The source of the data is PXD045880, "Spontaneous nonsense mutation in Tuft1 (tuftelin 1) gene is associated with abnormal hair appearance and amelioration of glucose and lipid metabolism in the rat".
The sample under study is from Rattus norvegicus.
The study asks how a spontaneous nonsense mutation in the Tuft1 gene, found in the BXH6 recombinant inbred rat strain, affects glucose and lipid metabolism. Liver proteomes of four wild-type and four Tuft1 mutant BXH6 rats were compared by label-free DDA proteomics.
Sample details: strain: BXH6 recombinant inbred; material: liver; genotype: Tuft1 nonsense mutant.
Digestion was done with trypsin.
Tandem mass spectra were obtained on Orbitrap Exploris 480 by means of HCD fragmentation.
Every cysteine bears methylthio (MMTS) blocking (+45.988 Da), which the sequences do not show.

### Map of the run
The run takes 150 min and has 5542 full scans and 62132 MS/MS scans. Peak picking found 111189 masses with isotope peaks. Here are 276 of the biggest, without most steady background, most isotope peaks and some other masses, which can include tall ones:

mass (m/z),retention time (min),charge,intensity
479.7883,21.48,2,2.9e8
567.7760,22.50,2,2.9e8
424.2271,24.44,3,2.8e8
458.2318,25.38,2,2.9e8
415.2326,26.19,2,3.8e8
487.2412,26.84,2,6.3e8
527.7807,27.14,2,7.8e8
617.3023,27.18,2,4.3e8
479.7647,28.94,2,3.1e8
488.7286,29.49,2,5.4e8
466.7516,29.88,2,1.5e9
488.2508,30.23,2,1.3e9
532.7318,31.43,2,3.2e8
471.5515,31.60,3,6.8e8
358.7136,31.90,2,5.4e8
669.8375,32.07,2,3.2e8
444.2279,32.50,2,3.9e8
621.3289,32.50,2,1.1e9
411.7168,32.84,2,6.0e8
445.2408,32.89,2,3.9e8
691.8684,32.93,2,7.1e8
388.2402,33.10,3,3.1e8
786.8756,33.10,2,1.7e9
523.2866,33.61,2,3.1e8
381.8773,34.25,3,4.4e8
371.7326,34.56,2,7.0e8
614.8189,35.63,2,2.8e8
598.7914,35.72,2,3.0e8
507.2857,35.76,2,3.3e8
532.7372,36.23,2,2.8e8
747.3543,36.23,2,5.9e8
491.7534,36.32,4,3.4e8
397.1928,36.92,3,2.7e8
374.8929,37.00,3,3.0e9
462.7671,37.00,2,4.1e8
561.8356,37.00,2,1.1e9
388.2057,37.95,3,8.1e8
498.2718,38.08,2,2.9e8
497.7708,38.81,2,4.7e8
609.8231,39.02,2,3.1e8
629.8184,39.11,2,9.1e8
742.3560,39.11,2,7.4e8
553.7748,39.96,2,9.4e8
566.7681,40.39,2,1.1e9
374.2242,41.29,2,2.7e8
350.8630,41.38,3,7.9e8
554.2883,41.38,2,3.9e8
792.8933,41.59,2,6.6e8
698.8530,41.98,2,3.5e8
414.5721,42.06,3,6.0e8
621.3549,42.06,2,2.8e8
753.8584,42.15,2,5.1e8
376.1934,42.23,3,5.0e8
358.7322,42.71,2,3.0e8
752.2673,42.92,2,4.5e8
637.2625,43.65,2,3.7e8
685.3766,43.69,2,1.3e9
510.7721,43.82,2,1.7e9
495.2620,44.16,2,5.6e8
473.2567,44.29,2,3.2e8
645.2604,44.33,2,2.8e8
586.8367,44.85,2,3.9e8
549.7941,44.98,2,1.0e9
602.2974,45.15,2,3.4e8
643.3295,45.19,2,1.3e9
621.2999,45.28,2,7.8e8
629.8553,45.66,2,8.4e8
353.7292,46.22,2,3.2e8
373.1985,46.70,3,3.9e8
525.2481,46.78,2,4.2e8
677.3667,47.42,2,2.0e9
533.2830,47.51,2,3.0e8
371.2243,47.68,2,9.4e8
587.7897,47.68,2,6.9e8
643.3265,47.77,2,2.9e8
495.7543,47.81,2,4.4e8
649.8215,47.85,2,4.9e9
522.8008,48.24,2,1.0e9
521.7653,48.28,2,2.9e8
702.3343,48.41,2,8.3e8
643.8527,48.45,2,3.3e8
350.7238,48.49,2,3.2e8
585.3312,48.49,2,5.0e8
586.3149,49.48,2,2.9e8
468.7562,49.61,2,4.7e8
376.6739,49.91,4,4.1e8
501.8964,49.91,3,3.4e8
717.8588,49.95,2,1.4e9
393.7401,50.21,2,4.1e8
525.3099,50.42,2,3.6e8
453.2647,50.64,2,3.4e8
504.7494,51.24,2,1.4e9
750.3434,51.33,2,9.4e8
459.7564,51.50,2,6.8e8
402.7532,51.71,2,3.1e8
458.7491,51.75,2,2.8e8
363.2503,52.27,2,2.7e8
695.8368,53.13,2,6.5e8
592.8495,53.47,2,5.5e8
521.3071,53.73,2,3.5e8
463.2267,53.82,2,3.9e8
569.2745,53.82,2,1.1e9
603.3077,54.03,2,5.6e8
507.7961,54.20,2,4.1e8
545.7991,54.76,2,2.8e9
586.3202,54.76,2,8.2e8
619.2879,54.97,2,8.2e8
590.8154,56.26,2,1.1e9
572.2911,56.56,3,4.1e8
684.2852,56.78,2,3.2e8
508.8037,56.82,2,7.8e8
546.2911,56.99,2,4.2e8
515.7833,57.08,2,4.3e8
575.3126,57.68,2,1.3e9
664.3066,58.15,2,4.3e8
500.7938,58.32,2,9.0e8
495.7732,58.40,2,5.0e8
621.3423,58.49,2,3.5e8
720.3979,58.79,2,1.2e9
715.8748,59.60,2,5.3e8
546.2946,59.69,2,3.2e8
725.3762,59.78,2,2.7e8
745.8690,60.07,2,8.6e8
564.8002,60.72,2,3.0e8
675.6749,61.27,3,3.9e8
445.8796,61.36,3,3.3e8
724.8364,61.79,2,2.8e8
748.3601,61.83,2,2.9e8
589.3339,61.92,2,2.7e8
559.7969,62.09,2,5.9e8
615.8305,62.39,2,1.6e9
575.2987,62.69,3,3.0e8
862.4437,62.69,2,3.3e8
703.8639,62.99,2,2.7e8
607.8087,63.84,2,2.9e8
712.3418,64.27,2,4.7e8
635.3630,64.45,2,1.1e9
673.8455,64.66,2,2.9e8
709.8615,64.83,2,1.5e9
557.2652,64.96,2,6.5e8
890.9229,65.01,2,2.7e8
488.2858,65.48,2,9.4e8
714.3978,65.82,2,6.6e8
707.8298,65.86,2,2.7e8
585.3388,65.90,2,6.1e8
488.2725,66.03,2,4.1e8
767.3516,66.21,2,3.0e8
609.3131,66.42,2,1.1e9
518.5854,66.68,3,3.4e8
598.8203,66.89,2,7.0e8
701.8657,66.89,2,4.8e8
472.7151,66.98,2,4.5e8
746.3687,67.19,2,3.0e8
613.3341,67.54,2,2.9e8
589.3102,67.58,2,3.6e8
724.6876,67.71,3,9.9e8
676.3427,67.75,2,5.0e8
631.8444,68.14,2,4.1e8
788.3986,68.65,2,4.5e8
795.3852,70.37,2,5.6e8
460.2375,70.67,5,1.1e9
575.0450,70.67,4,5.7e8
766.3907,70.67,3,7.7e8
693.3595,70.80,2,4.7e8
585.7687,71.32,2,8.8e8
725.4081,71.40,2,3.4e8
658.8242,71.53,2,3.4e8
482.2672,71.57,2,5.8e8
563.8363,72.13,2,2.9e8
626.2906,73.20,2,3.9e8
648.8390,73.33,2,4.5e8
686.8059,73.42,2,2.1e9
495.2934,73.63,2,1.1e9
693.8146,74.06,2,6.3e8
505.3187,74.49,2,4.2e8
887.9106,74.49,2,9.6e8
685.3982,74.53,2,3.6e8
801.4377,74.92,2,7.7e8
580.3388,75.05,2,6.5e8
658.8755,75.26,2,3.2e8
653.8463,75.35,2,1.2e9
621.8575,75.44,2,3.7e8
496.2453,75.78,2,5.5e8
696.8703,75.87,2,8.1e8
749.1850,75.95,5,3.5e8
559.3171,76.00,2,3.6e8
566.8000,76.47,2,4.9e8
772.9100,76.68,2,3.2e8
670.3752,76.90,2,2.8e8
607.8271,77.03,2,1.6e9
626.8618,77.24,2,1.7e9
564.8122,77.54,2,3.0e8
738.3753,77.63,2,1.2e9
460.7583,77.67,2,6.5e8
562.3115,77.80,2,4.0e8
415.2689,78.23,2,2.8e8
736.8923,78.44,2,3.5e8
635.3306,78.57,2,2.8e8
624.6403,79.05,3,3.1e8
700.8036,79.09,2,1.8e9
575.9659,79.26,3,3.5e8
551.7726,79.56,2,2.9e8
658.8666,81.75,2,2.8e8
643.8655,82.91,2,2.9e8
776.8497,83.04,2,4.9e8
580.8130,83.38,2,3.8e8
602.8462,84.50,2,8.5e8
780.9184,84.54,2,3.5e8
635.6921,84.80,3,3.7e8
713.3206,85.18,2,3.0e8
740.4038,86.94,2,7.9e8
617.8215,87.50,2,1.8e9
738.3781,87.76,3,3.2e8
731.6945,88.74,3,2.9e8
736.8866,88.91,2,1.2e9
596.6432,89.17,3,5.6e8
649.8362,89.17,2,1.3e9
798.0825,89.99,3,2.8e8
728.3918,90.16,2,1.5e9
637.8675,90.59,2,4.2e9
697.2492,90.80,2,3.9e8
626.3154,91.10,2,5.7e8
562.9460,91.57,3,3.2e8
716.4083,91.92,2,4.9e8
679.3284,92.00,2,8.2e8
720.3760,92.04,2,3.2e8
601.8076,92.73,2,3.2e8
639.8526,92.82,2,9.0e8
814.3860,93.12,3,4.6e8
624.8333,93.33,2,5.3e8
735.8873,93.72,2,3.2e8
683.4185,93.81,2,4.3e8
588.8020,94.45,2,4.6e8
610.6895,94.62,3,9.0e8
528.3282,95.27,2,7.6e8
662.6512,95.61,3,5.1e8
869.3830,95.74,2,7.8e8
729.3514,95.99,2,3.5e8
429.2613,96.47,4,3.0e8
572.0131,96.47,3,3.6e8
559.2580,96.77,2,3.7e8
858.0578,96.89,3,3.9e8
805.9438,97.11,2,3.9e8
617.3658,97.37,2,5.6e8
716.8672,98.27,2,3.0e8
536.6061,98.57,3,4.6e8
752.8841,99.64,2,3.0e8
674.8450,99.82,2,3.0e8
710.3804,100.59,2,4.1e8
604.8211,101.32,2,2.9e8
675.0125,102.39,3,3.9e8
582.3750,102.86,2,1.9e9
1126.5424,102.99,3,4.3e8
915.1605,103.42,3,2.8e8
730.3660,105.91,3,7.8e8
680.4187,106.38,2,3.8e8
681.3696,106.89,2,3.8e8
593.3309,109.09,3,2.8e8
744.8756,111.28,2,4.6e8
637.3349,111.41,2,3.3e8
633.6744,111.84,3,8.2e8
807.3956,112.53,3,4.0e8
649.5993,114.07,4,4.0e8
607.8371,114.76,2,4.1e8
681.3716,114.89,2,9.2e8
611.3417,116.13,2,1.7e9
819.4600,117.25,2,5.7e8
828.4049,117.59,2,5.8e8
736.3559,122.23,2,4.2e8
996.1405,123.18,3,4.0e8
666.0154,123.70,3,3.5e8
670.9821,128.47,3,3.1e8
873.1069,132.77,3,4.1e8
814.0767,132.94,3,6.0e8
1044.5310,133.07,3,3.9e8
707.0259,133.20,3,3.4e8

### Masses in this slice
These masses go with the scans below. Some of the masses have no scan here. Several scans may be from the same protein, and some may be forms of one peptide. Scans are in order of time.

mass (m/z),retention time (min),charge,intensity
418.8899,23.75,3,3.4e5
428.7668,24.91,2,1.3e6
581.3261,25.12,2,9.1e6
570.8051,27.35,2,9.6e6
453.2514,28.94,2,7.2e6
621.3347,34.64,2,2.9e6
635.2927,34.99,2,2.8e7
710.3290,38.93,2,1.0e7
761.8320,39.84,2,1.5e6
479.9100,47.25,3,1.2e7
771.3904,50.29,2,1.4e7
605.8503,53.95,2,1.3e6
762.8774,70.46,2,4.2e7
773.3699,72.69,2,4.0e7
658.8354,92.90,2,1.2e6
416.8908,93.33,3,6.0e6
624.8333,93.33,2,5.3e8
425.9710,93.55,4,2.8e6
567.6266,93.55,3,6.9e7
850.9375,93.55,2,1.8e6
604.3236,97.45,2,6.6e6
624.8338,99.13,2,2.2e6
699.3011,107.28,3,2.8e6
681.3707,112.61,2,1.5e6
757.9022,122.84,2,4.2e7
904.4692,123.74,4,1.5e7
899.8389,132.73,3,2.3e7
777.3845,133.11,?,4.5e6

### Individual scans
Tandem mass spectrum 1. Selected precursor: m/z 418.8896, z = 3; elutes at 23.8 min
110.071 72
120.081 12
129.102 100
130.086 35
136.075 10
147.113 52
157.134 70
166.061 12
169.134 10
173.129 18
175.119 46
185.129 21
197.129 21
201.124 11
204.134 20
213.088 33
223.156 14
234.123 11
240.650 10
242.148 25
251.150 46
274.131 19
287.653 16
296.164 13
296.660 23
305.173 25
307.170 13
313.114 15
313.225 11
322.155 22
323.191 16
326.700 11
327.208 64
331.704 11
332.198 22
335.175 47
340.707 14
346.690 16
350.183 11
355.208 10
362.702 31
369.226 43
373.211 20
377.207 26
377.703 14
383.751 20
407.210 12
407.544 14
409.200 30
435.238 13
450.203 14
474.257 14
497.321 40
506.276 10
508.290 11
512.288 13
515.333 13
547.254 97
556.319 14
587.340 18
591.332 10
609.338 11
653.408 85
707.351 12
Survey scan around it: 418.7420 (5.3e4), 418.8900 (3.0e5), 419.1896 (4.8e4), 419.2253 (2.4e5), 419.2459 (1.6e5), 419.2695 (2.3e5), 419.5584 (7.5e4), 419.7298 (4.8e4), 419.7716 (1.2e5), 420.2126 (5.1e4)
Plausible peptides:
1) KEIHTVPDMGK, 99%
Matched peaks: 110.071 immonium H, 129.102 y1-H2O+, 130.086 y1-NH3+, 147.113 y1+, 204.134 y2+, 274.131 y5++, 296.164 b5-H2O++, 296.660 b5-NH3++, 305.173 b5++, 335.175 y3+, 435.238 internal HTVP, 450.203 y4+, 508.290 b4+, 547.254 y5+, 591.332 b5-H2O+, 609.338 b5+
Probable second peptide in the scan: AIGVKPPR, 2+, precursor 419.27. Ions: 175.119 y1+, 185.129 b2+, 242.148 b3+, 369.226 y3+, 497.321 y4+, 653.408 y6+

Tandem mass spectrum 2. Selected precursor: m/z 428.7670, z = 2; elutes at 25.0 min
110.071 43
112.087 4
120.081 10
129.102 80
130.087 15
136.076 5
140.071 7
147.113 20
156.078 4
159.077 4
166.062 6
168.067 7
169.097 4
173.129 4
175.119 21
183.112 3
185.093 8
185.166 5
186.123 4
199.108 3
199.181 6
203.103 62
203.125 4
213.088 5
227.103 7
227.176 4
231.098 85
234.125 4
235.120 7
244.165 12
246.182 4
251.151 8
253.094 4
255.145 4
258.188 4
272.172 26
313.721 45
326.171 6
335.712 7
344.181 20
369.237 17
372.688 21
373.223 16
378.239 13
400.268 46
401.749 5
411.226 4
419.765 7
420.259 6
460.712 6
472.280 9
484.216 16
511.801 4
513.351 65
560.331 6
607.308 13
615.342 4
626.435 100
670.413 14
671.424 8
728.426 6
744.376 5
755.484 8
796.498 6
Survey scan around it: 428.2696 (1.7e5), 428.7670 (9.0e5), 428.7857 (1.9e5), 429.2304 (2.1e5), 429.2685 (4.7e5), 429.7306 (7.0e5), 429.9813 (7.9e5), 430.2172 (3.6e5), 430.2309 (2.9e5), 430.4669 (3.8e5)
Plausible peptides:
1) TELLKPR, 99%
Matched peaks: 112.087 immonium R-NH3, 175.119 y1+, 199.181 internal LL-CO, 203.103 a2+, 213.088 b2-H2O+, 227.176 internal LL, 231.098 b2+, 255.145 y2-NH3+, 272.172 y2+, 313.721 y5++, 326.171 b3-H2O+, 344.181 b3+, 369.237 y6-H2O++, 378.239 y6++, 400.268 y3+, 419.765 precursor-H2O++, 513.351 y4+, 626.435 y5+, 755.484 y6+

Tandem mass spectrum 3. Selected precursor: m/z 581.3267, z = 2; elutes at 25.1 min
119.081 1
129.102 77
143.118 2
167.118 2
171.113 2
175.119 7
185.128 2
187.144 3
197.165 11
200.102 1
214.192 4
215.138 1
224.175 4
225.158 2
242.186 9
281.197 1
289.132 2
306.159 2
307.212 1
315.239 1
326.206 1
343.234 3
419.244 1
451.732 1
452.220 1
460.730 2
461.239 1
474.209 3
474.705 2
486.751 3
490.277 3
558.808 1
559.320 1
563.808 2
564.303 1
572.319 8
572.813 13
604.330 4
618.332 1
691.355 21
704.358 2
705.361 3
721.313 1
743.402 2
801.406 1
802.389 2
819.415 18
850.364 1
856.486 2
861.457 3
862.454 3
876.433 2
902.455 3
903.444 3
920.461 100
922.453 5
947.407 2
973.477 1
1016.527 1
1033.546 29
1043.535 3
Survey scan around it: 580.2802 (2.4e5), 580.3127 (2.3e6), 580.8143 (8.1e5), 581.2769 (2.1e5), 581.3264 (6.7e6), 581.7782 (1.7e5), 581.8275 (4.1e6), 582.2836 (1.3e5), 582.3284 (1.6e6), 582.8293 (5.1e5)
Plausible peptides:
1) KITQSNAIMR, 99%
Matched peaks: 175.119 y1+, 185.128 internal AI, 187.144 internal IT-CO, 214.192 a2+, 215.138 internal IT, 224.175 b2-H2O+, 225.158 b2-NH3+, 242.186 b2+, 289.132 y2-NH3+, 306.159 y2+, 315.239 a3+, 326.206 b3-NH3+, 343.234 b3+, 419.244 y3+, 451.732 y8-H2O++, 452.220 y8-NH3++, 460.730 y8++, 490.277 y4+, 572.319 precursor-H2O++, 572.813 precursor-NH3++, 604.330 y5+, 691.355 y6+, 743.402 b7+, 801.406 y7-H2O+, 802.389 y7-NH3+, 819.415 y7+, 856.486 b8+, 902.455 y8-H2O+, 903.444 y8-NH3+, 920.461 y8+, 1016.527 y9-NH3+, 1033.546 y9+

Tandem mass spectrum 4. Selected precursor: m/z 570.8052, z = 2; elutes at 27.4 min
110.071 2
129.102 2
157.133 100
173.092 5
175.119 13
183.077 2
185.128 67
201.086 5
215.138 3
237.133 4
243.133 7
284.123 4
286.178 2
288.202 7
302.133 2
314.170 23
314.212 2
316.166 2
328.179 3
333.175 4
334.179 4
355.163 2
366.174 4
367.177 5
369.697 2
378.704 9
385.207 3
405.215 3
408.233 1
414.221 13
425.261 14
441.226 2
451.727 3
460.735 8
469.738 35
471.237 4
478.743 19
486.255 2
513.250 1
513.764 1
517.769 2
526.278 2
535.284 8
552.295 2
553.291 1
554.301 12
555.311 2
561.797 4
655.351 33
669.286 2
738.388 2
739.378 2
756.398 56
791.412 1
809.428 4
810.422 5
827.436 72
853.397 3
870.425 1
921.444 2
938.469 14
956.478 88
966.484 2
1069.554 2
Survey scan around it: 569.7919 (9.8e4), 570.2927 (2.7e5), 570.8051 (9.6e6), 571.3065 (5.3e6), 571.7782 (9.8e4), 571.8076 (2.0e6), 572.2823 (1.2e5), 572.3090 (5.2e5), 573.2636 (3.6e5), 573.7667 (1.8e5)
Plausible peptides:
1) ALEATTEHIR, 99%
Matched peaks: 110.071 immonium H, 157.133 a2+, 173.092 internal AT, 175.119 y1+, 183.077 internal EA-H2O, 185.128 b2+, 201.086 internal EA, 215.138 internal LE-CO, 243.133 internal LE, 284.123 internal EAT-H2O, 286.178 a3+, 288.202 y2+, 302.133 internal EAT, 314.170 b3+, 328.179 y5++, 369.697 y6-H2O++, 378.704 y6++, 385.207 b4+, 405.215 y7-H2O++, 408.233 y3-NH3+, 414.221 y7++, 425.261 y3+, 469.738 y8-H2O++, 478.743 y8++, 486.255 b5+, 526.278 y9-H2O++, 535.284 y9++, 554.301 y4+, 561.797 precursor-H2O++, 655.351 y5+, 738.388 y6-H2O+, 739.378 y6-NH3+, 756.398 y6+, 809.428 y7-H2O+, 827.436 y7+, 853.397 b8+, 938.469 y8-H2O+, 956.478 y8+, 966.484 b9+, 1069.554 y9+

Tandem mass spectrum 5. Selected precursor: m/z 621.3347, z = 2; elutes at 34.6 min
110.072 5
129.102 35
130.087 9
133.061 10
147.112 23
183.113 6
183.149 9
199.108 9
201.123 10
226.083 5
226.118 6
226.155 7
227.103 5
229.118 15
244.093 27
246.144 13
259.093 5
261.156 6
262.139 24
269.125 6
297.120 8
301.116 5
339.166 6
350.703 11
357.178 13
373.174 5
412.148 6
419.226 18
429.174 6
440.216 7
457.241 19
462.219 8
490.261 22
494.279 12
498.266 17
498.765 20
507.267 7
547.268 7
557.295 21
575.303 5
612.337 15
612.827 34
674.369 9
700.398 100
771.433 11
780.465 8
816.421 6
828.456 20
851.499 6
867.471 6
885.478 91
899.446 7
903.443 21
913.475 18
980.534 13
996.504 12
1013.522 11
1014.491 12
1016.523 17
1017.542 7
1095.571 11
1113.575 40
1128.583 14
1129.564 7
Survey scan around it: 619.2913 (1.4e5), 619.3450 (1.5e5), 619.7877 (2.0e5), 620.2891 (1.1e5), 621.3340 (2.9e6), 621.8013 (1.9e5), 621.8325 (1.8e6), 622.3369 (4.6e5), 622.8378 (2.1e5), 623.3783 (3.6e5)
Plausible peptides:
1) KPINDVLAEDK, 90%
Matched peaks: 129.102 y1-H2O+, 130.087 y1-NH3+, 147.112 y1+, 226.155 b2+, 262.139 y2+, 373.174 y3-H2O+, 440.216 internal PIND, 462.219 y4+, 557.295 y10++, 575.303 y5+, 612.337 precursor-H2O++, 612.827 precursor-NH3++, 674.369 y6+, 780.465 b7+, 851.499 b8+, 903.443 y8+, 980.534 b9+, 1016.523 y9+, 1095.571 b10+, 1113.575 y10+
Probable second peptide in the scan: LDQGGAPLAGTNK, 2+, precursor 621.33. Ions: 229.118 b2+, 261.156 y2+, 357.178 b3+, 419.226 y4+, 490.261 y5+, 700.398 y7+, 771.433 y8+, 828.456 y9+, 885.478 y10+

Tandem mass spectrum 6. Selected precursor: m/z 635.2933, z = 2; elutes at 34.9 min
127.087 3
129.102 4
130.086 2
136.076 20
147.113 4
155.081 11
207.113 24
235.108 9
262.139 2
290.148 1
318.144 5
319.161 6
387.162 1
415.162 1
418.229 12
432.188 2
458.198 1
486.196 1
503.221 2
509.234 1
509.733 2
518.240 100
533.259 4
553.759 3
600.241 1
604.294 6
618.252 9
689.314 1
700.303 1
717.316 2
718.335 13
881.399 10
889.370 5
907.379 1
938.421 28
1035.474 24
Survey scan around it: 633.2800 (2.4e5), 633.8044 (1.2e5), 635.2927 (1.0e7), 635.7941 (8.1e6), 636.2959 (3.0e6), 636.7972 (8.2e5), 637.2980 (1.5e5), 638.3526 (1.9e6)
Plausible peptides:
1) YAPGYNADVGDK, 99%
Matched peaks: 127.087 internal PG-CO, 129.102 y1-H2O+, 130.086 y1-NH3+, 136.076 immonium Y, 147.113 y1+, 155.081 internal PG, 207.113 a2+, 235.108 b2+, 262.139 y2+, 318.144 internal PGY, 319.161 y3+, 418.229 y4+, 432.188 internal PGYN, 503.221 internal PGYNA, 509.234 y10-H2O++, 509.733 y10-NH3++, 518.240 y10++, 533.259 y5+, 553.759 y11++, 604.294 y6+, 618.252 internal PGYNAD, 718.335 y7+, 881.399 y8+, 938.421 y9+, 1035.474 y10+

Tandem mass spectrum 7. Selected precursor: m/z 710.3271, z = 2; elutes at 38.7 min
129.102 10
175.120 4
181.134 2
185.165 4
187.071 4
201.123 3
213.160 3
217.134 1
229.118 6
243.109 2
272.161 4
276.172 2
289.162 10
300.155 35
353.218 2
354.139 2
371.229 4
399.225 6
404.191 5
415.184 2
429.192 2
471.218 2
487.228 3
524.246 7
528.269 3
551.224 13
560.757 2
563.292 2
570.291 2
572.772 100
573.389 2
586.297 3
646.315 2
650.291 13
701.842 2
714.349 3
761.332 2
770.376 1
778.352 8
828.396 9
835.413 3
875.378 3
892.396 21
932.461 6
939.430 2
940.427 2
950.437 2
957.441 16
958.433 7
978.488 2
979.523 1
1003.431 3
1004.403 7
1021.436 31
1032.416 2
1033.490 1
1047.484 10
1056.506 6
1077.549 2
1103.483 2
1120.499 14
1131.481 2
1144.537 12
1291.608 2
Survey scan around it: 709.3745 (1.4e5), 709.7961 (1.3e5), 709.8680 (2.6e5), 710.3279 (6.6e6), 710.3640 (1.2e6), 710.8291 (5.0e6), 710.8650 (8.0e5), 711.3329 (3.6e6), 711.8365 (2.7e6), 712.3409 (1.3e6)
Plausible peptides:
1) ADIVENQVM(ox)DNR, 90%
Matched peaks: 175.120 y1+, 185.165 internal IV-CO, 187.071 b2+, 201.123 internal DI-CO, 213.160 internal IV, 229.118 internal DI, 272.161 a3+, 289.162 y2+, 300.155 b3+, 371.229 a4+, 399.225 b4+, 404.191 y3+, 471.218 internal VENQ, 487.228 y4-CH4SO+, 528.269 b5+, 551.224 y4+, 560.757 y9++, 586.297 y5-CH4SO+, 650.291 y5+, 761.332 y6-NH3+, 770.376 b7+, 778.352 y6+, 828.396 y7-CH4SO+, 875.378 y7-NH3+, 892.396 y7+, 957.441 y8-CH4SO+, 1003.431 y8-H2O+, 1004.403 y8-NH3+, 1021.436 y8+, 1056.506 y9-CH4SO+, 1103.483 y9-NH3+, 1120.499 y9+
Probable second peptide in the scan: GGGAVVENTTTGLSR, 2+, precursor 709.87. Ions: 243.109 b4+, 570.291 b7+, 978.488 y9+, 1077.549 y10+

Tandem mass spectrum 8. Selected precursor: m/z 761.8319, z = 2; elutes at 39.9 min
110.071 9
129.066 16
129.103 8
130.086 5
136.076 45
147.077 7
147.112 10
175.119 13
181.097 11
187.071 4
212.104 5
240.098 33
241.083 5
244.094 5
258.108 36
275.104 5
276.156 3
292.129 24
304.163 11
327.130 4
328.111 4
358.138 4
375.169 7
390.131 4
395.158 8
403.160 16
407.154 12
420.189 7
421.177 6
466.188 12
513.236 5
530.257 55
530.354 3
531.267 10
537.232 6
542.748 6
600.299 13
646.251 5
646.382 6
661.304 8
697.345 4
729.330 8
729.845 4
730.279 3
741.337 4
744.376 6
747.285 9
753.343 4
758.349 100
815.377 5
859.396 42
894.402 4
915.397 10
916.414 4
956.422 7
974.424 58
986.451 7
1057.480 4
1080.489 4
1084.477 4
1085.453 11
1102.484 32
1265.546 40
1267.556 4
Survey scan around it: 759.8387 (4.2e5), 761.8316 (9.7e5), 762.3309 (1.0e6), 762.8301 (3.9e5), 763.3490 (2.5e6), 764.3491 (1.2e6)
Plausible peptides:
1) EQYQDTPMPEER, 99%
Matched peaks: 136.076 immonium Y, 175.119 y1+, 240.098 b2-H2O+, 241.083 b2-NH3+, 244.094 internal QD, 258.108 b2+, 292.129 internal QY, 304.163 y2+, 403.160 b3-H2O+, 407.154 internal YQD, 420.189 internal QYQ, 421.177 b3+, 513.236 y4-NH3+, 530.257 y4+, 646.251 b5-H2O+, 661.304 y5+, 758.349 y6+, 859.396 y7+, 956.422 y8-H2O+, 974.424 y8+, 1084.477 y9-H2O+, 1085.453 y9-NH3+, 1102.484 y9+, 1265.546 y10+

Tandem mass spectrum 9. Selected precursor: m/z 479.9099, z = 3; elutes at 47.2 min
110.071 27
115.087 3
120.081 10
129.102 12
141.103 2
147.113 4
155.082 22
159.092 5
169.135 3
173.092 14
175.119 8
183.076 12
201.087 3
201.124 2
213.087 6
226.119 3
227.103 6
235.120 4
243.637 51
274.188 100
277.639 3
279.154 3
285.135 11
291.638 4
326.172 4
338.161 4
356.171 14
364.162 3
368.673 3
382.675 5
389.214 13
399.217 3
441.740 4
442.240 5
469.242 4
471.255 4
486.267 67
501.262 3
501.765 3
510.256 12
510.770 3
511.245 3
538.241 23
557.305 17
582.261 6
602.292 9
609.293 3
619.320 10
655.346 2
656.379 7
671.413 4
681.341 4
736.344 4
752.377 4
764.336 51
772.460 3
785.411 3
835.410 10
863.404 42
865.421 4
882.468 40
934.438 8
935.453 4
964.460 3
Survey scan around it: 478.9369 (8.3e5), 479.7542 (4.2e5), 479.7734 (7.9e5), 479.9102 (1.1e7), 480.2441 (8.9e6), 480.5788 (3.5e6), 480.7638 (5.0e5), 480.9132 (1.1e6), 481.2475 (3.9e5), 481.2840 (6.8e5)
Plausible peptides:
1) EAAFHPEVAPDVR, 99%
Matched peaks: 110.071 immonium H, 120.081 immonium F, 173.092 a2+, 175.119 y1+, 183.076 b2-H2O+, 201.087 b2+, 213.087 internal PD, 227.103 internal PE, 235.120 internal HP, 243.637 y4++, 274.188 y2+, 279.154 y5++, 285.135 internal FH, 326.172 internal PEV, 356.171 internal AFH, 364.162 internal HPE, 382.675 b7-H2O++, 389.214 y3+, 441.740 y8++, 442.240 y8++ isotope, 469.242 y4-NH3+, 486.267 y4+, 501.262 y9-H2O++, 501.765 y9-H2O++ isotope, 538.241 b5-H2O+, 557.305 y5+, 619.320 y11++, 656.379 y6+, 764.336 b7-H2O+, 785.411 y7+, 863.404 b8-H2O+, 882.468 y8+, 934.438 b9-H2O+

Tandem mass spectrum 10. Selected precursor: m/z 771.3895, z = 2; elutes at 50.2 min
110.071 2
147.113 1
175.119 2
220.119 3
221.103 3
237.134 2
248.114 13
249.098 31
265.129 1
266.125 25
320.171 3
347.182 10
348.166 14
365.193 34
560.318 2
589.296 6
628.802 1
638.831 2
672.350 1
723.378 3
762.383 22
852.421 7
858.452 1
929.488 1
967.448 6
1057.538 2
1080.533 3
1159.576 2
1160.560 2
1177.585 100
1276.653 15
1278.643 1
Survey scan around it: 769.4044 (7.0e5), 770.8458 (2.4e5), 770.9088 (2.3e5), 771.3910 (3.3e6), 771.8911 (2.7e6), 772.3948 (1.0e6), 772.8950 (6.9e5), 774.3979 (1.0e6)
Plausible peptides:
1) QHVPLDEYSANLR, 99%
Matched peaks: 110.071 immonium H, 175.119 y1+, 237.134 internal HV, 248.114 b2-H2O+, 249.098 b2-NH3+, 266.125 b2+, 347.182 b3-H2O+, 348.166 b3-NH3+, 365.193 b3+, 560.318 y5+, 589.296 y10++, 638.831 y11++, 672.350 b6-H2O+, 723.378 y6+, 762.383 precursor-H2O++, 852.421 y7+, 967.448 y8+, 1080.533 y9+, 1159.576 y10-H2O+, 1160.560 y10-NH3+, 1177.585 y10+, 1276.653 y11+

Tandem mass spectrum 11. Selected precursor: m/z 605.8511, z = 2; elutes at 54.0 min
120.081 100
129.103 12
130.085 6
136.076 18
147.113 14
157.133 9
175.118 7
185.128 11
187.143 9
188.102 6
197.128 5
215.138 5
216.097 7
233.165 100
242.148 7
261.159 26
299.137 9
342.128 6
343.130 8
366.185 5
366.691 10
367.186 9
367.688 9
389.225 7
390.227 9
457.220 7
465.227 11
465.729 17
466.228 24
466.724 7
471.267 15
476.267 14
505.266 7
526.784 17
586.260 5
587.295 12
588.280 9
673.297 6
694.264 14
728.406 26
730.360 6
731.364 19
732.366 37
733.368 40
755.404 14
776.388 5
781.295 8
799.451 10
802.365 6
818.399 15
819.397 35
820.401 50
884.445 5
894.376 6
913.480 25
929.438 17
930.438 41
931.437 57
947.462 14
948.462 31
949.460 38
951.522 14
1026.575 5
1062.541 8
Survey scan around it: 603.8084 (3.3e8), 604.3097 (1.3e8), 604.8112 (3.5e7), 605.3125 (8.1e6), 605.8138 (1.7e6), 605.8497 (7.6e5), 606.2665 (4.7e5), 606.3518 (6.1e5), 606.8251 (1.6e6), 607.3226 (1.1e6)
Plausible peptides:
1) ALINAGSIPAQR, 90%
Matched peaks: 157.133 a2+, 175.118 y1+, 185.128 b2+, 471.267 y4+, 505.266 y10-NH3++, 728.406 y7+, 799.451 y8+, 913.480 y9+, 1026.575 y10+

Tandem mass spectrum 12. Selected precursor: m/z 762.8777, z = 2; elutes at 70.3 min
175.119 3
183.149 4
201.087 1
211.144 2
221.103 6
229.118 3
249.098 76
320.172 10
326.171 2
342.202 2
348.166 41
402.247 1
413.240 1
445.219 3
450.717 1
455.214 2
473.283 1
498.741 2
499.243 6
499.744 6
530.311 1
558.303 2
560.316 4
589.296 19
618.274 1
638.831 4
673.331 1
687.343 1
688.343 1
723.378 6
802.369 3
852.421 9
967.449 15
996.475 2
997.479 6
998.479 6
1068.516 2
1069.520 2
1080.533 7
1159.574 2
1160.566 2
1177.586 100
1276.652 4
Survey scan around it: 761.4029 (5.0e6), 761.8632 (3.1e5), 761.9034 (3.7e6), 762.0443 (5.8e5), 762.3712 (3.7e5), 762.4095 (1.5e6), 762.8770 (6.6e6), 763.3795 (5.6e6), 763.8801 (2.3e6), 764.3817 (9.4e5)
Compared with scan 10, this peptide measures about 17.02 Da lighter. Shared peaks include scan 10's y6+, y7+, y8+, y9+, y10+, y10++, y11+ and y11++. Shifted by that mass: that scan's b2+ to 249.098, b3+ to 348.166.
Plausible peptides:
1) (pyro)-QHVPLDEYSANLR, 99%
Matched peaks: 175.119 y1+, 183.149 internal PL-CO, 211.144 internal PL, 221.103 a2+, 229.118 internal LD, 249.098 b2+, 320.172 a3+, 326.171 internal PLD, 348.166 b3+, 402.247 y3+, 445.219 b4+, 455.214 internal PLDE, 473.283 y4+, 530.311 a5+, 558.303 b5+, 560.316 y5+, 589.296 y10++, 618.274 internal PLDEY, 638.831 y11++, 673.331 b6+, 723.378 y6+, 802.369 b7+, 852.421 y7+, 967.449 y8+, 1080.533 y9+, 1159.574 y10-H2O+, 1160.566 y10-NH3+, 1177.586 y10+, 1276.652 y11+

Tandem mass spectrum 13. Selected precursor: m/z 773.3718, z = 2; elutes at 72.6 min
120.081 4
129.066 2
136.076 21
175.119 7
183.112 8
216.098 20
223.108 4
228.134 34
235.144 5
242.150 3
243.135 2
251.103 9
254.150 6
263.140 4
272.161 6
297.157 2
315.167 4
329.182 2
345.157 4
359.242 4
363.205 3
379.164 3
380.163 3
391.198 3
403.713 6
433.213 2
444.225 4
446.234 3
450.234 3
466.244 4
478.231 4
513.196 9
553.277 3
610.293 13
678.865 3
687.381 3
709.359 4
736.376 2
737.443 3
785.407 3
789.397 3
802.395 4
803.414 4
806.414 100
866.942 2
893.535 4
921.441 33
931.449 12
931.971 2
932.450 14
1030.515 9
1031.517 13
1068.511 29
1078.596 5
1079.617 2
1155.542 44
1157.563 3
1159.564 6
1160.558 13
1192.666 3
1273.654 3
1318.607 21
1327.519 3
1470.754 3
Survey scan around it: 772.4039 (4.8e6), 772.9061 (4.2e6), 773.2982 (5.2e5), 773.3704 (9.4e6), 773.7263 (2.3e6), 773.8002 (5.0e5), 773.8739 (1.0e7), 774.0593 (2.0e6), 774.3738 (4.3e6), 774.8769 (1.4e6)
Plausible peptides:
1) GAVYSFDPVGSYQR, 99%
Matched peaks: 120.081 immonium F, 129.066 b2+, 136.076 immonium Y, 175.119 y1+, 223.108 internal YS-CO, 228.134 b3+, 235.144 internal VY-CO, 251.103 internal YS, 254.150 internal PVG, 263.140 internal VY, 363.205 a4+, 379.164 internal SYQ, 391.198 b4+, 403.713 y7++, 450.234 a5+, 466.244 y3+, 478.231 b5+, 513.196 internal YSFD, 553.277 y4+, 610.293 y5+, 709.359 y6+, 789.397 y7-NH3+, 806.414 y7+, 921.441 y8+, 1068.511 y9+, 1155.542 y10+, 1318.607 y11+

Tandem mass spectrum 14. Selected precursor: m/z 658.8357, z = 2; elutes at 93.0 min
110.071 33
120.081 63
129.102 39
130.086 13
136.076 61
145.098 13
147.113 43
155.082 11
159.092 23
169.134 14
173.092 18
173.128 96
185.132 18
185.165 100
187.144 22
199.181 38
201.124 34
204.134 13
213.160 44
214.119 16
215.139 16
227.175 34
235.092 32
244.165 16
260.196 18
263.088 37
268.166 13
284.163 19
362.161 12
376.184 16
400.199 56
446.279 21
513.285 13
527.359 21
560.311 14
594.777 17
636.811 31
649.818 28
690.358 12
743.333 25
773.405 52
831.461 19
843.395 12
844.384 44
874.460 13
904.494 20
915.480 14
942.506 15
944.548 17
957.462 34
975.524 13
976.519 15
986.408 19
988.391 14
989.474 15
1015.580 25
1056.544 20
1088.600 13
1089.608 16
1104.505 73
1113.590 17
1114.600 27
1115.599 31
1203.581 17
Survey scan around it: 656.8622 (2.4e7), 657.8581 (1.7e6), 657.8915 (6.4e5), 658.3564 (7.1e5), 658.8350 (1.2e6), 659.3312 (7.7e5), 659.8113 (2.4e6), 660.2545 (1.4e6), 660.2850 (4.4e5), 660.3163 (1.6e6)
Plausible peptides:
1) IVDDTPCPLLGK, 99%
Matched peaks: 129.102 y1-H2O+, 130.086 y1-NH3+, 147.113 y1+, 185.165 a2+, 204.134 y2+, 213.160 b2+, 527.359 y5+, 773.405 y7+, 874.460 y8+, 989.474 y9+, 1104.505 y10+, 1203.581 y11+

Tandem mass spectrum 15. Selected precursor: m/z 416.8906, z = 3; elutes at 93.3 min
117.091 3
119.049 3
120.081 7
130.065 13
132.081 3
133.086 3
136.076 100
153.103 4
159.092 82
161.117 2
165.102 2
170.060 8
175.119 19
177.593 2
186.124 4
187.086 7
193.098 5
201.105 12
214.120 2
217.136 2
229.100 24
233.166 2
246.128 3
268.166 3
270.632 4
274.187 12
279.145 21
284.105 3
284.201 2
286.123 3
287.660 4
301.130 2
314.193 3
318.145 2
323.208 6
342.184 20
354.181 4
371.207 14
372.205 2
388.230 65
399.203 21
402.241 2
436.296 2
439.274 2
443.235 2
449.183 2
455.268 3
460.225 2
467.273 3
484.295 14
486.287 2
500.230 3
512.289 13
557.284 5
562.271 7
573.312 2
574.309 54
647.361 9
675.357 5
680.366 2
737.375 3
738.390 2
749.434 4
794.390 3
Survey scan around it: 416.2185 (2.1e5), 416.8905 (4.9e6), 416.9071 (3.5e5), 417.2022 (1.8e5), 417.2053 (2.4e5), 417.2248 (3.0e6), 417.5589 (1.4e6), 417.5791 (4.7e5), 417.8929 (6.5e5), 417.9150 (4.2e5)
Plausible peptides:
1) PMILGYWNVR, 99%
Matched peaks: 136.076 immonium Y, 159.092 immonium W, 175.119 y1+, 186.124 internal NV-CO, 201.105 a2+, 214.120 internal NV, 229.100 b2+, 274.187 y2+, 279.145 y4-NH3++, 287.660 y4++, 301.130 internal WN, 342.184 b3+, 371.207 y3-NH3+, 388.230 y3+, 455.268 b4+, 484.295 a5+, 512.289 b5+, 557.284 y4-NH3+, 574.309 y4+, 647.361 a6+, 675.357 b6+, 737.375 y5+, 794.390 y6+

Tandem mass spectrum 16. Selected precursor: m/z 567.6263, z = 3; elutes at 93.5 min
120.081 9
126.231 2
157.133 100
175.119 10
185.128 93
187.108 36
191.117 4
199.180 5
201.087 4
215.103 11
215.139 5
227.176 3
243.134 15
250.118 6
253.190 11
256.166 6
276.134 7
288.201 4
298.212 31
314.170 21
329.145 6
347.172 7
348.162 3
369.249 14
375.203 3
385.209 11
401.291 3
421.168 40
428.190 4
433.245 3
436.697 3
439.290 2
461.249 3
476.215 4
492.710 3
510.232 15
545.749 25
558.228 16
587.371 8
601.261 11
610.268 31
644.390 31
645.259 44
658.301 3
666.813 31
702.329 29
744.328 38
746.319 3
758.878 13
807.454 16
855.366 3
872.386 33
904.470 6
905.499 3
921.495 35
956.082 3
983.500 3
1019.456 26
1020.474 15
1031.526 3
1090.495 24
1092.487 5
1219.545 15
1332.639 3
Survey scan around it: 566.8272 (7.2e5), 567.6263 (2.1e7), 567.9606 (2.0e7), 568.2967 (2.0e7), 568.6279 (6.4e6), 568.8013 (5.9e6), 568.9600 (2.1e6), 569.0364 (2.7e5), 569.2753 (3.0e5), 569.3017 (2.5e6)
Plausible peptides:
1) ALLALEAFQVSHPCR, 99%
Matched peaks: 120.081 immonium F, 157.133 a2+, 175.119 y1+, 185.128 b2+, 187.108 internal VS, 199.180 internal LL-CO, 201.087 internal EA, 215.139 internal LE-CO, 227.176 internal LL, 243.134 internal LE, 276.134 internal FQ, 298.212 b3+, 314.170 internal ALE, 347.172 internal AFQ, 369.249 b4+, 375.203 internal FQV, 385.209 internal ALEA, 421.168 y3+, 436.697 y7++, 476.215 internal EAFQ, 510.232 y8++, 545.749 y9++, 558.228 y4+, 601.261 y10-H2O++, 610.268 y10++, 645.259 y5+, 658.301 y11-NH3++, 666.813 y11++, 702.329 y12++, 744.328 y6+, 758.878 y13++, 855.366 y7-NH3+, 872.386 y7+, 1019.456 y8+, 1090.495 y9+, 1219.545 y10+
Probable second peptide in the scan: DVNYGWLIR, 2+, precursor 568.30. Ions: 215.103 b2+, 288.201 y2+, 329.145 b3+, 644.390 y5+, 807.454 y6+, 921.495 y7+

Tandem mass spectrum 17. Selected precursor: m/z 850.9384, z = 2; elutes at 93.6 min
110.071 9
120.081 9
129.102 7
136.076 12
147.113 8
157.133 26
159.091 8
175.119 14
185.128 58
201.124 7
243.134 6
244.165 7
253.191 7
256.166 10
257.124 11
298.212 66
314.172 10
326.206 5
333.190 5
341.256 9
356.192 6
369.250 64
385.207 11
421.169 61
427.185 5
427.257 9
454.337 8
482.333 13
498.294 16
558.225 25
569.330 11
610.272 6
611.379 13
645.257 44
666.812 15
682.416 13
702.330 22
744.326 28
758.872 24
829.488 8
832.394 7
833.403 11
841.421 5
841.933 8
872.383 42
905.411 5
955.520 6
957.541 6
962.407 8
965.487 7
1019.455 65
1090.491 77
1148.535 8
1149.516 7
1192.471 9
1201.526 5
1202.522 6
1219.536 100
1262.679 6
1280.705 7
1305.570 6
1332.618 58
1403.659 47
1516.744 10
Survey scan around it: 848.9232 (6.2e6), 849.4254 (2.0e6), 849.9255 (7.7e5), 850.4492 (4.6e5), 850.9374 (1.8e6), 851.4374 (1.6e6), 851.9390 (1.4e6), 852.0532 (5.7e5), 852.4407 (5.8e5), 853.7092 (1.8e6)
Same neutral mass as scan 16, at another charge and at about the same time. Shared peaks include scan 16's y7+, y8+, y9+, y10+, y10++, y11++, y12++ and y13++.
Plausible peptides:
1) ALLALEAFQVSHPCR, 99%
Matched peaks: 110.071 immonium H, 120.081 immonium F, 157.133 a2+, 175.119 y1+, 185.128 b2+, 243.134 internal LE, 298.212 b3+, 314.172 internal ALE, 341.256 a4+, 369.250 b4+, 385.207 internal ALEA, 421.169 y3+, 427.257 internal LALE, 454.337 a5+, 482.333 b5+, 558.225 y4+, 610.272 y10++, 611.379 b6+, 645.257 y5+, 666.812 y11++, 682.416 b7+, 702.330 y12++, 744.326 y6+, 758.872 y13++, 829.488 b8+, 841.933 precursor-H2O++, 872.383 y7+, 957.541 b9+, 1019.455 y8+, 1090.491 y9+, 1201.526 y10-H2O+, 1202.522 y10-NH3+, 1219.536 y10+, 1262.679 b12-H2O+, 1280.705 b12+, 1332.618 y11+, 1403.659 y12+, 1516.744 y13+

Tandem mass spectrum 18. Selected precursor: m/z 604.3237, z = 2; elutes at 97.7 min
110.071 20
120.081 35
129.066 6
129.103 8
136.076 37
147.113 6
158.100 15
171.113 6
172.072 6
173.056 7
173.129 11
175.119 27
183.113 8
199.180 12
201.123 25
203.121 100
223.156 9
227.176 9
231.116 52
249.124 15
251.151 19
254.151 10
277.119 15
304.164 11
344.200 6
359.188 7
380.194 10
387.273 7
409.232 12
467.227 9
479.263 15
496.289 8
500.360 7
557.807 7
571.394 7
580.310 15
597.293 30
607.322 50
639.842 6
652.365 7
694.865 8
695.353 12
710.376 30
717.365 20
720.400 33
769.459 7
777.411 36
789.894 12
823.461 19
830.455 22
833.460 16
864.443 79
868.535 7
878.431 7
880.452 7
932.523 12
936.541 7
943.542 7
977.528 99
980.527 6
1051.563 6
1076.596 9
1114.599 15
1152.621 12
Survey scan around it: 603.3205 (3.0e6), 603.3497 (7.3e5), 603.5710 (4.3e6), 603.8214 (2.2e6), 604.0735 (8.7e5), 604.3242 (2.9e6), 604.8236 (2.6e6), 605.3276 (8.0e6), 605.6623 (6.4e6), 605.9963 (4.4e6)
Plausible peptides:
1) MVLSGCAIIVR, 99%
Matched peaks: 175.119 y1+, 203.121 a2+, 231.116 b2+, 344.200 b3+, 387.273 y3+, 500.360 y4+, 571.394 y5+, 777.411 y7+, 864.443 y8+, 977.528 y9+, 1076.596 y10+

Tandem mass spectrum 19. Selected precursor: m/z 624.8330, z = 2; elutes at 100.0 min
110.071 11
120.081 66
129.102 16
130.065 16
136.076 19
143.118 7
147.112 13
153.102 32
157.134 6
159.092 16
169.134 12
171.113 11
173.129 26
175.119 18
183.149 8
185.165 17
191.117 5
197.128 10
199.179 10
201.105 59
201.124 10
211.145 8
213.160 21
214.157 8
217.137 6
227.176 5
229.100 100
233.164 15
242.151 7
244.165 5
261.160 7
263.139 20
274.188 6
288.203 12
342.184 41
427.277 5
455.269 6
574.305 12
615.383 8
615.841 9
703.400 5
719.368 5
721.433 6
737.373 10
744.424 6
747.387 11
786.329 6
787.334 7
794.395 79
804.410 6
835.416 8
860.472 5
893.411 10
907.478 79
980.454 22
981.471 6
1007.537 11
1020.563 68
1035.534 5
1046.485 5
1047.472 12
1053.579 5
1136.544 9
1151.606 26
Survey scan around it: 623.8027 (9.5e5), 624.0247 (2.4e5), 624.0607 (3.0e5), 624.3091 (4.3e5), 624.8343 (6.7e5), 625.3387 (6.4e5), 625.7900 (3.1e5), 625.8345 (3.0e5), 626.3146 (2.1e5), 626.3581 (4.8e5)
Same neutral mass as scan 15, in a different charge state, but 7 min later. The peaks in common include that scan's b2+, b3+, b4+, y1+, y2+, y4+, y5+ and y6+.
Plausible peptides:
1) PMILGYWNVR, 99%
Matched peaks: 136.076 immonium Y, 143.118 internal LG-CO, 159.092 immonium W, 171.113 internal LG, 175.119 y1+, 199.179 internal IL-CO, 201.105 a2+, 227.176 internal IL, 229.100 b2+, 274.188 y2+, 342.184 b3+, 427.277 a4+, 455.269 b4+, 574.305 y4+, 737.373 y5+, 794.395 y6+, 907.478 y7+, 1020.563 y8+, 1151.606 y9+

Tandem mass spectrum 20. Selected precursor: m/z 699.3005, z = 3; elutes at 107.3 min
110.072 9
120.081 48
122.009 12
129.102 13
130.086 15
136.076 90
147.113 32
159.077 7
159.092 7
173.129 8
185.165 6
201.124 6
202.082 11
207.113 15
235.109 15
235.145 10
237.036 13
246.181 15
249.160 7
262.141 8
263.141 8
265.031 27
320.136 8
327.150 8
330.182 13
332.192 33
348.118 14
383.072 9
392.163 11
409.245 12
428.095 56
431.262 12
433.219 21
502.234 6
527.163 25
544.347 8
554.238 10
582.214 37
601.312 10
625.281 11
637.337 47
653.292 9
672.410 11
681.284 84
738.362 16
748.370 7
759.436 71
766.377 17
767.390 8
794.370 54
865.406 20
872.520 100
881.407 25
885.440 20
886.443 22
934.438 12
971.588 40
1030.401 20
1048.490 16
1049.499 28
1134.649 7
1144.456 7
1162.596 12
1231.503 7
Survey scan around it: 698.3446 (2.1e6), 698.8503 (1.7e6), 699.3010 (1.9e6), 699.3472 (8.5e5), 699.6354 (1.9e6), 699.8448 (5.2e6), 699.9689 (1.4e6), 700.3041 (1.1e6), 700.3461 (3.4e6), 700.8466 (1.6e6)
Plausible peptides:
1) (pyro)-QAHLCVLASNCDEPMYVK, 99%
Matched peaks: 110.072 immonium H, 129.102 y1-H2O+, 130.086 y1-NH3+, 136.076 immonium Y, 147.113 y1+, 159.077 internal AS, 202.082 internal SN, 235.145 internal YV-CO, 246.181 y2+, 263.141 internal YV, 320.136 b3+, 392.163 internal PMY, 409.245 y3+, 433.219 b4+, 582.214 b5+, 637.337 y5+, 653.292 a6+, 681.284 b6+, 748.370 y6-H2O+, 766.377 y6+, 794.370 b7+, 865.406 b8+, 881.407 y7+, 934.438 b9-H2O+, 1030.401 y8+, 1144.456 y9+
Probable second peptide in the scan: DCYVLSQLVGQK, 2+, precursor 699.84. Ions: 265.031 b2+, 332.192 y3+, 428.095 b3+, 431.262 y4+, 527.163 b4+, 544.347 y5+, 759.436 y7+, 872.520 y8+, 971.588 y9+, 1134.649 y10+

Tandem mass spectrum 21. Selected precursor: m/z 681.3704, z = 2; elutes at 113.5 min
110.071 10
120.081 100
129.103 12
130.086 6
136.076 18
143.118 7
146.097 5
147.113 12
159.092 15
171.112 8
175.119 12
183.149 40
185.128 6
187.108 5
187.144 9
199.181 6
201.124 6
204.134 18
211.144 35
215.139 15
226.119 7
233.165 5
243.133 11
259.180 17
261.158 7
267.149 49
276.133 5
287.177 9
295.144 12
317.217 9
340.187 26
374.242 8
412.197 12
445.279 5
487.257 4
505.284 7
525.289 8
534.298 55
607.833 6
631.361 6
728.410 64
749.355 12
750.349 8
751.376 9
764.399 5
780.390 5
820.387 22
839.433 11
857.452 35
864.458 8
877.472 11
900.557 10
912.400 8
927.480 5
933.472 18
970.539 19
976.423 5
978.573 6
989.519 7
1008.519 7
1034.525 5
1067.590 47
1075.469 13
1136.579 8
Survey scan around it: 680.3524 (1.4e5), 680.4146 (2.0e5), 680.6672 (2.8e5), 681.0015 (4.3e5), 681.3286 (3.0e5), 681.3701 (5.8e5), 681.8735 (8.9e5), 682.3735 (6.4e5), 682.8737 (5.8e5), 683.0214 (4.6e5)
Plausible peptides:
1) FFPLEPWQIGK, 99%
Matched peaks: 120.081 immonium F, 129.103 y1-H2O+, 130.086 y1-NH3+, 143.118 internal IG-CO, 147.113 y1+, 159.092 immonium W, 171.112 internal IG, 183.149 internal PL-CO, 187.108 y2-NH3+, 204.134 y2+, 211.144 internal PL, 215.139 internal LE-CO, 243.133 internal LE, 267.149 a2+, 295.144 b2+, 317.217 y3+, 340.187 internal PLE, 412.197 internal PWQ, 445.279 y4+, 487.257 internal FPLE, 505.284 b4+, 525.289 y9-H2O++, 534.298 y9++, 607.833 y10++, 631.361 y5+, 728.410 y6+, 751.376 internal PLEPWQ, 839.433 y7-H2O+, 857.452 y7+, 970.539 y8+, 1067.590 y9+

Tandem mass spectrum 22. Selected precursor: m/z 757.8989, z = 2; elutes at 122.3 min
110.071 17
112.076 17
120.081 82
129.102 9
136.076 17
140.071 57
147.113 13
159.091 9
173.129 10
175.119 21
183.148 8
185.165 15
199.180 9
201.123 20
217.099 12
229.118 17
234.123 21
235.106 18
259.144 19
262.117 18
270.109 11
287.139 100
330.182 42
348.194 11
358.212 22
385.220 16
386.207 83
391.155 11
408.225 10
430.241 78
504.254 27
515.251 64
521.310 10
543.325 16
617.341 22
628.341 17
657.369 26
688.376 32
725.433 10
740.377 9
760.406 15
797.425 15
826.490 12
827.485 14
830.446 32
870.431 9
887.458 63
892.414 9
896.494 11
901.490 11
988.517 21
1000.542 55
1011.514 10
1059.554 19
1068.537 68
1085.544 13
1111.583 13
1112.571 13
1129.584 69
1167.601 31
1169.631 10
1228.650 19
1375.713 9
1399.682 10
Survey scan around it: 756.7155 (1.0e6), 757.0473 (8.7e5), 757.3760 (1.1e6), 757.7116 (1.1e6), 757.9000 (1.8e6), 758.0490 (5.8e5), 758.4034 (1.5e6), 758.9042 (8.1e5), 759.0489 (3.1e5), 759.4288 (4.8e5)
Plausible peptides:
1) (ac)-PFVELETNLPASR, 99%
Matched peaks: 112.076 a1+, 120.081 immonium F, 140.071 b1+, 175.119 y1+, 201.123 internal VE-CO, 229.118 internal VE, 259.144 a2+, 287.139 b2+, 358.212 a3+, 386.207 b3+, 430.241 y4+, 515.251 b4+, 543.325 y5+, 657.369 y6+, 870.431 y8-NH3+, 887.458 y8+, 1000.542 y9+, 1085.544 b9+, 1111.583 y10-H2O+, 1129.584 y10+, 1228.650 y11+, 1375.713 y12+

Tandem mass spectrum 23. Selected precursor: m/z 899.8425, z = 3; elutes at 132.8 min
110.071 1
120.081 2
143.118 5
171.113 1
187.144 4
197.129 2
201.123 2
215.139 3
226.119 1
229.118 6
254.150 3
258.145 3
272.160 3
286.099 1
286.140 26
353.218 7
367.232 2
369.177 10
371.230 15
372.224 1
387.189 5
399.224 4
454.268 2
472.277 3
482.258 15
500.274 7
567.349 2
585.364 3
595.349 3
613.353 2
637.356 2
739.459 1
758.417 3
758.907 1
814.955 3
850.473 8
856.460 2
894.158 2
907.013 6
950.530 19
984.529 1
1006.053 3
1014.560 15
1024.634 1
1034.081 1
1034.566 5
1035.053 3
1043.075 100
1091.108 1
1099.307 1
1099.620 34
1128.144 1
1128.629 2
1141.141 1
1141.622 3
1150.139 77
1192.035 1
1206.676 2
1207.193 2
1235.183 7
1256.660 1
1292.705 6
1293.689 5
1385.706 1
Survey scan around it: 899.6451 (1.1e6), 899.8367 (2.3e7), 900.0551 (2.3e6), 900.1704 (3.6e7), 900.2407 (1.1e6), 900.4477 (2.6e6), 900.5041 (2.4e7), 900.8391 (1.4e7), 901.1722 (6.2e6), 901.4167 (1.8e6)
Plausible peptides:
1) IDGITIGQSLAILEYLEETRPIPR, 90%
Matched peaks: 143.118 internal GI-CO, 171.113 internal GI, 187.144 internal IT-CO, 197.129 internal IT-H2O, 201.123 a2+, 215.139 internal IT, 229.118 b2+, 254.150 internal GIT-H2O, 258.145 a3+, 272.160 internal GIT, 286.140 b3+, 371.230 a4+, 387.189 internal DGIT, 399.224 b4+, 472.277 a5+, 482.258 b5-H2O+, 500.274 b5+, 585.364 a6+, 595.349 b6-H2O+, 613.353 b6+, 637.356 y10++, 739.459 y6+, 758.417 y12++, 814.955 y13++, 850.473 y14++, 894.158 precursor-NH3+++, 907.013 y15++, 950.530 y16++, 1006.053 y17-NH3++, 1014.560 y17++, 1034.566 y18-NH3++, 1043.075 y18++, 1091.108 y19-NH3++, 1099.620 y19++, 1141.141 y20-H2O++, 1141.622 y20-NH3++, 1150.139 y20++, 1206.676 y21++, 1235.183 y22++, 1256.660 y10-NH3+, 1292.705 y23++, 1385.706 y11-NH3+

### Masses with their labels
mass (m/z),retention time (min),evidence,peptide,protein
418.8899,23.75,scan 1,KEIHTVPDMGK,Ptpa
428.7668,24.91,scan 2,TELLKPR,Cdo1
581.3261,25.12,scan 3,KITQSNAIMR,Gstm1
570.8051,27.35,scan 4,ALEATTEHIR,Tln1
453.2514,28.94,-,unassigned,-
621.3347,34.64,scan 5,KPINDVLAEDK,Mrps22
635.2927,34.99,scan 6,YAPGYNADVGDK,Ndufa10
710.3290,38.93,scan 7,ADIVENQVM(ox)DNR,Gstm1
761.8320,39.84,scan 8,EQYQDTPMPEER,Pkp2 (or a close relative)
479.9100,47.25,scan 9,EAAFHPEVAPDVR,Tln1
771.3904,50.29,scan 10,QHVPLDEYSANLR,Iah1
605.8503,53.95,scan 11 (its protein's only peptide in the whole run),ALINAGSIPAQR,Apol9a (rests on one peptide)
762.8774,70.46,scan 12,(pyro)-QHVPLDEYSANLR,Iah1
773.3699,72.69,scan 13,GAVYSFDPVGSYQR,Psmb1
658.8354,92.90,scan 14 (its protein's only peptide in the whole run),IVDDTPCPLLGK,Slc44a2 (rests on one peptide)
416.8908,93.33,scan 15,PMILGYWNVR,Gstm1
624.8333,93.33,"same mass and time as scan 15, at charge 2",PMILGYWNVR,Gstm1
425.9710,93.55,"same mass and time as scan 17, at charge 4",ALLALEAFQVSHPCR,Gstz1
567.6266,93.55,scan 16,ALLALEAFQVSHPCR,Gstz1
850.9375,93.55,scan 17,ALLALEAFQVSHPCR,Gstz1
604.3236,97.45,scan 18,MVLSGCAIIVR,Snd1
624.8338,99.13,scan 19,PMILGYWNVR,Gstm1
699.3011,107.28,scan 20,(pyro)-QAHLCVLASNCDEPMYVK,Rps12
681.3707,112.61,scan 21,FFPLEPWQIGK,Ddt
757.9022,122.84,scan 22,(ac)-PFVELETNLPASR,Ddt
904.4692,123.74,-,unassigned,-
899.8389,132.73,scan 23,IDGITIGQSLAILEYLEETRPIPR,Gstz1
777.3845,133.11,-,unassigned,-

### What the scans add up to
- Scans 3, 7, 15 and 19: 3 peptides of Glutathione S-transferase Mu 1 (Gstm1, P04905). These scans cover residues 2-11, 69-78 and 97-108 of its 218 residues.
- Scans 4 and 9: 2 peptides of Talin 1 (Tln1, G3V852). These scans cover residues 2194-2203 and 2270-2282 of its 2590 residues.
- Scans 16, 17 and 23: 2 peptides of Maleylacetoacetate isomerase (Gstz1, P57113). These scans cover residues 64-87 and 192-206 of its 216 residues.
- Scans 21 and 22: 2 peptides of D-dopachrome decarboxylase (Ddt, P80254). These scans cover residues 2-14 and 100-110 of its 118 residues.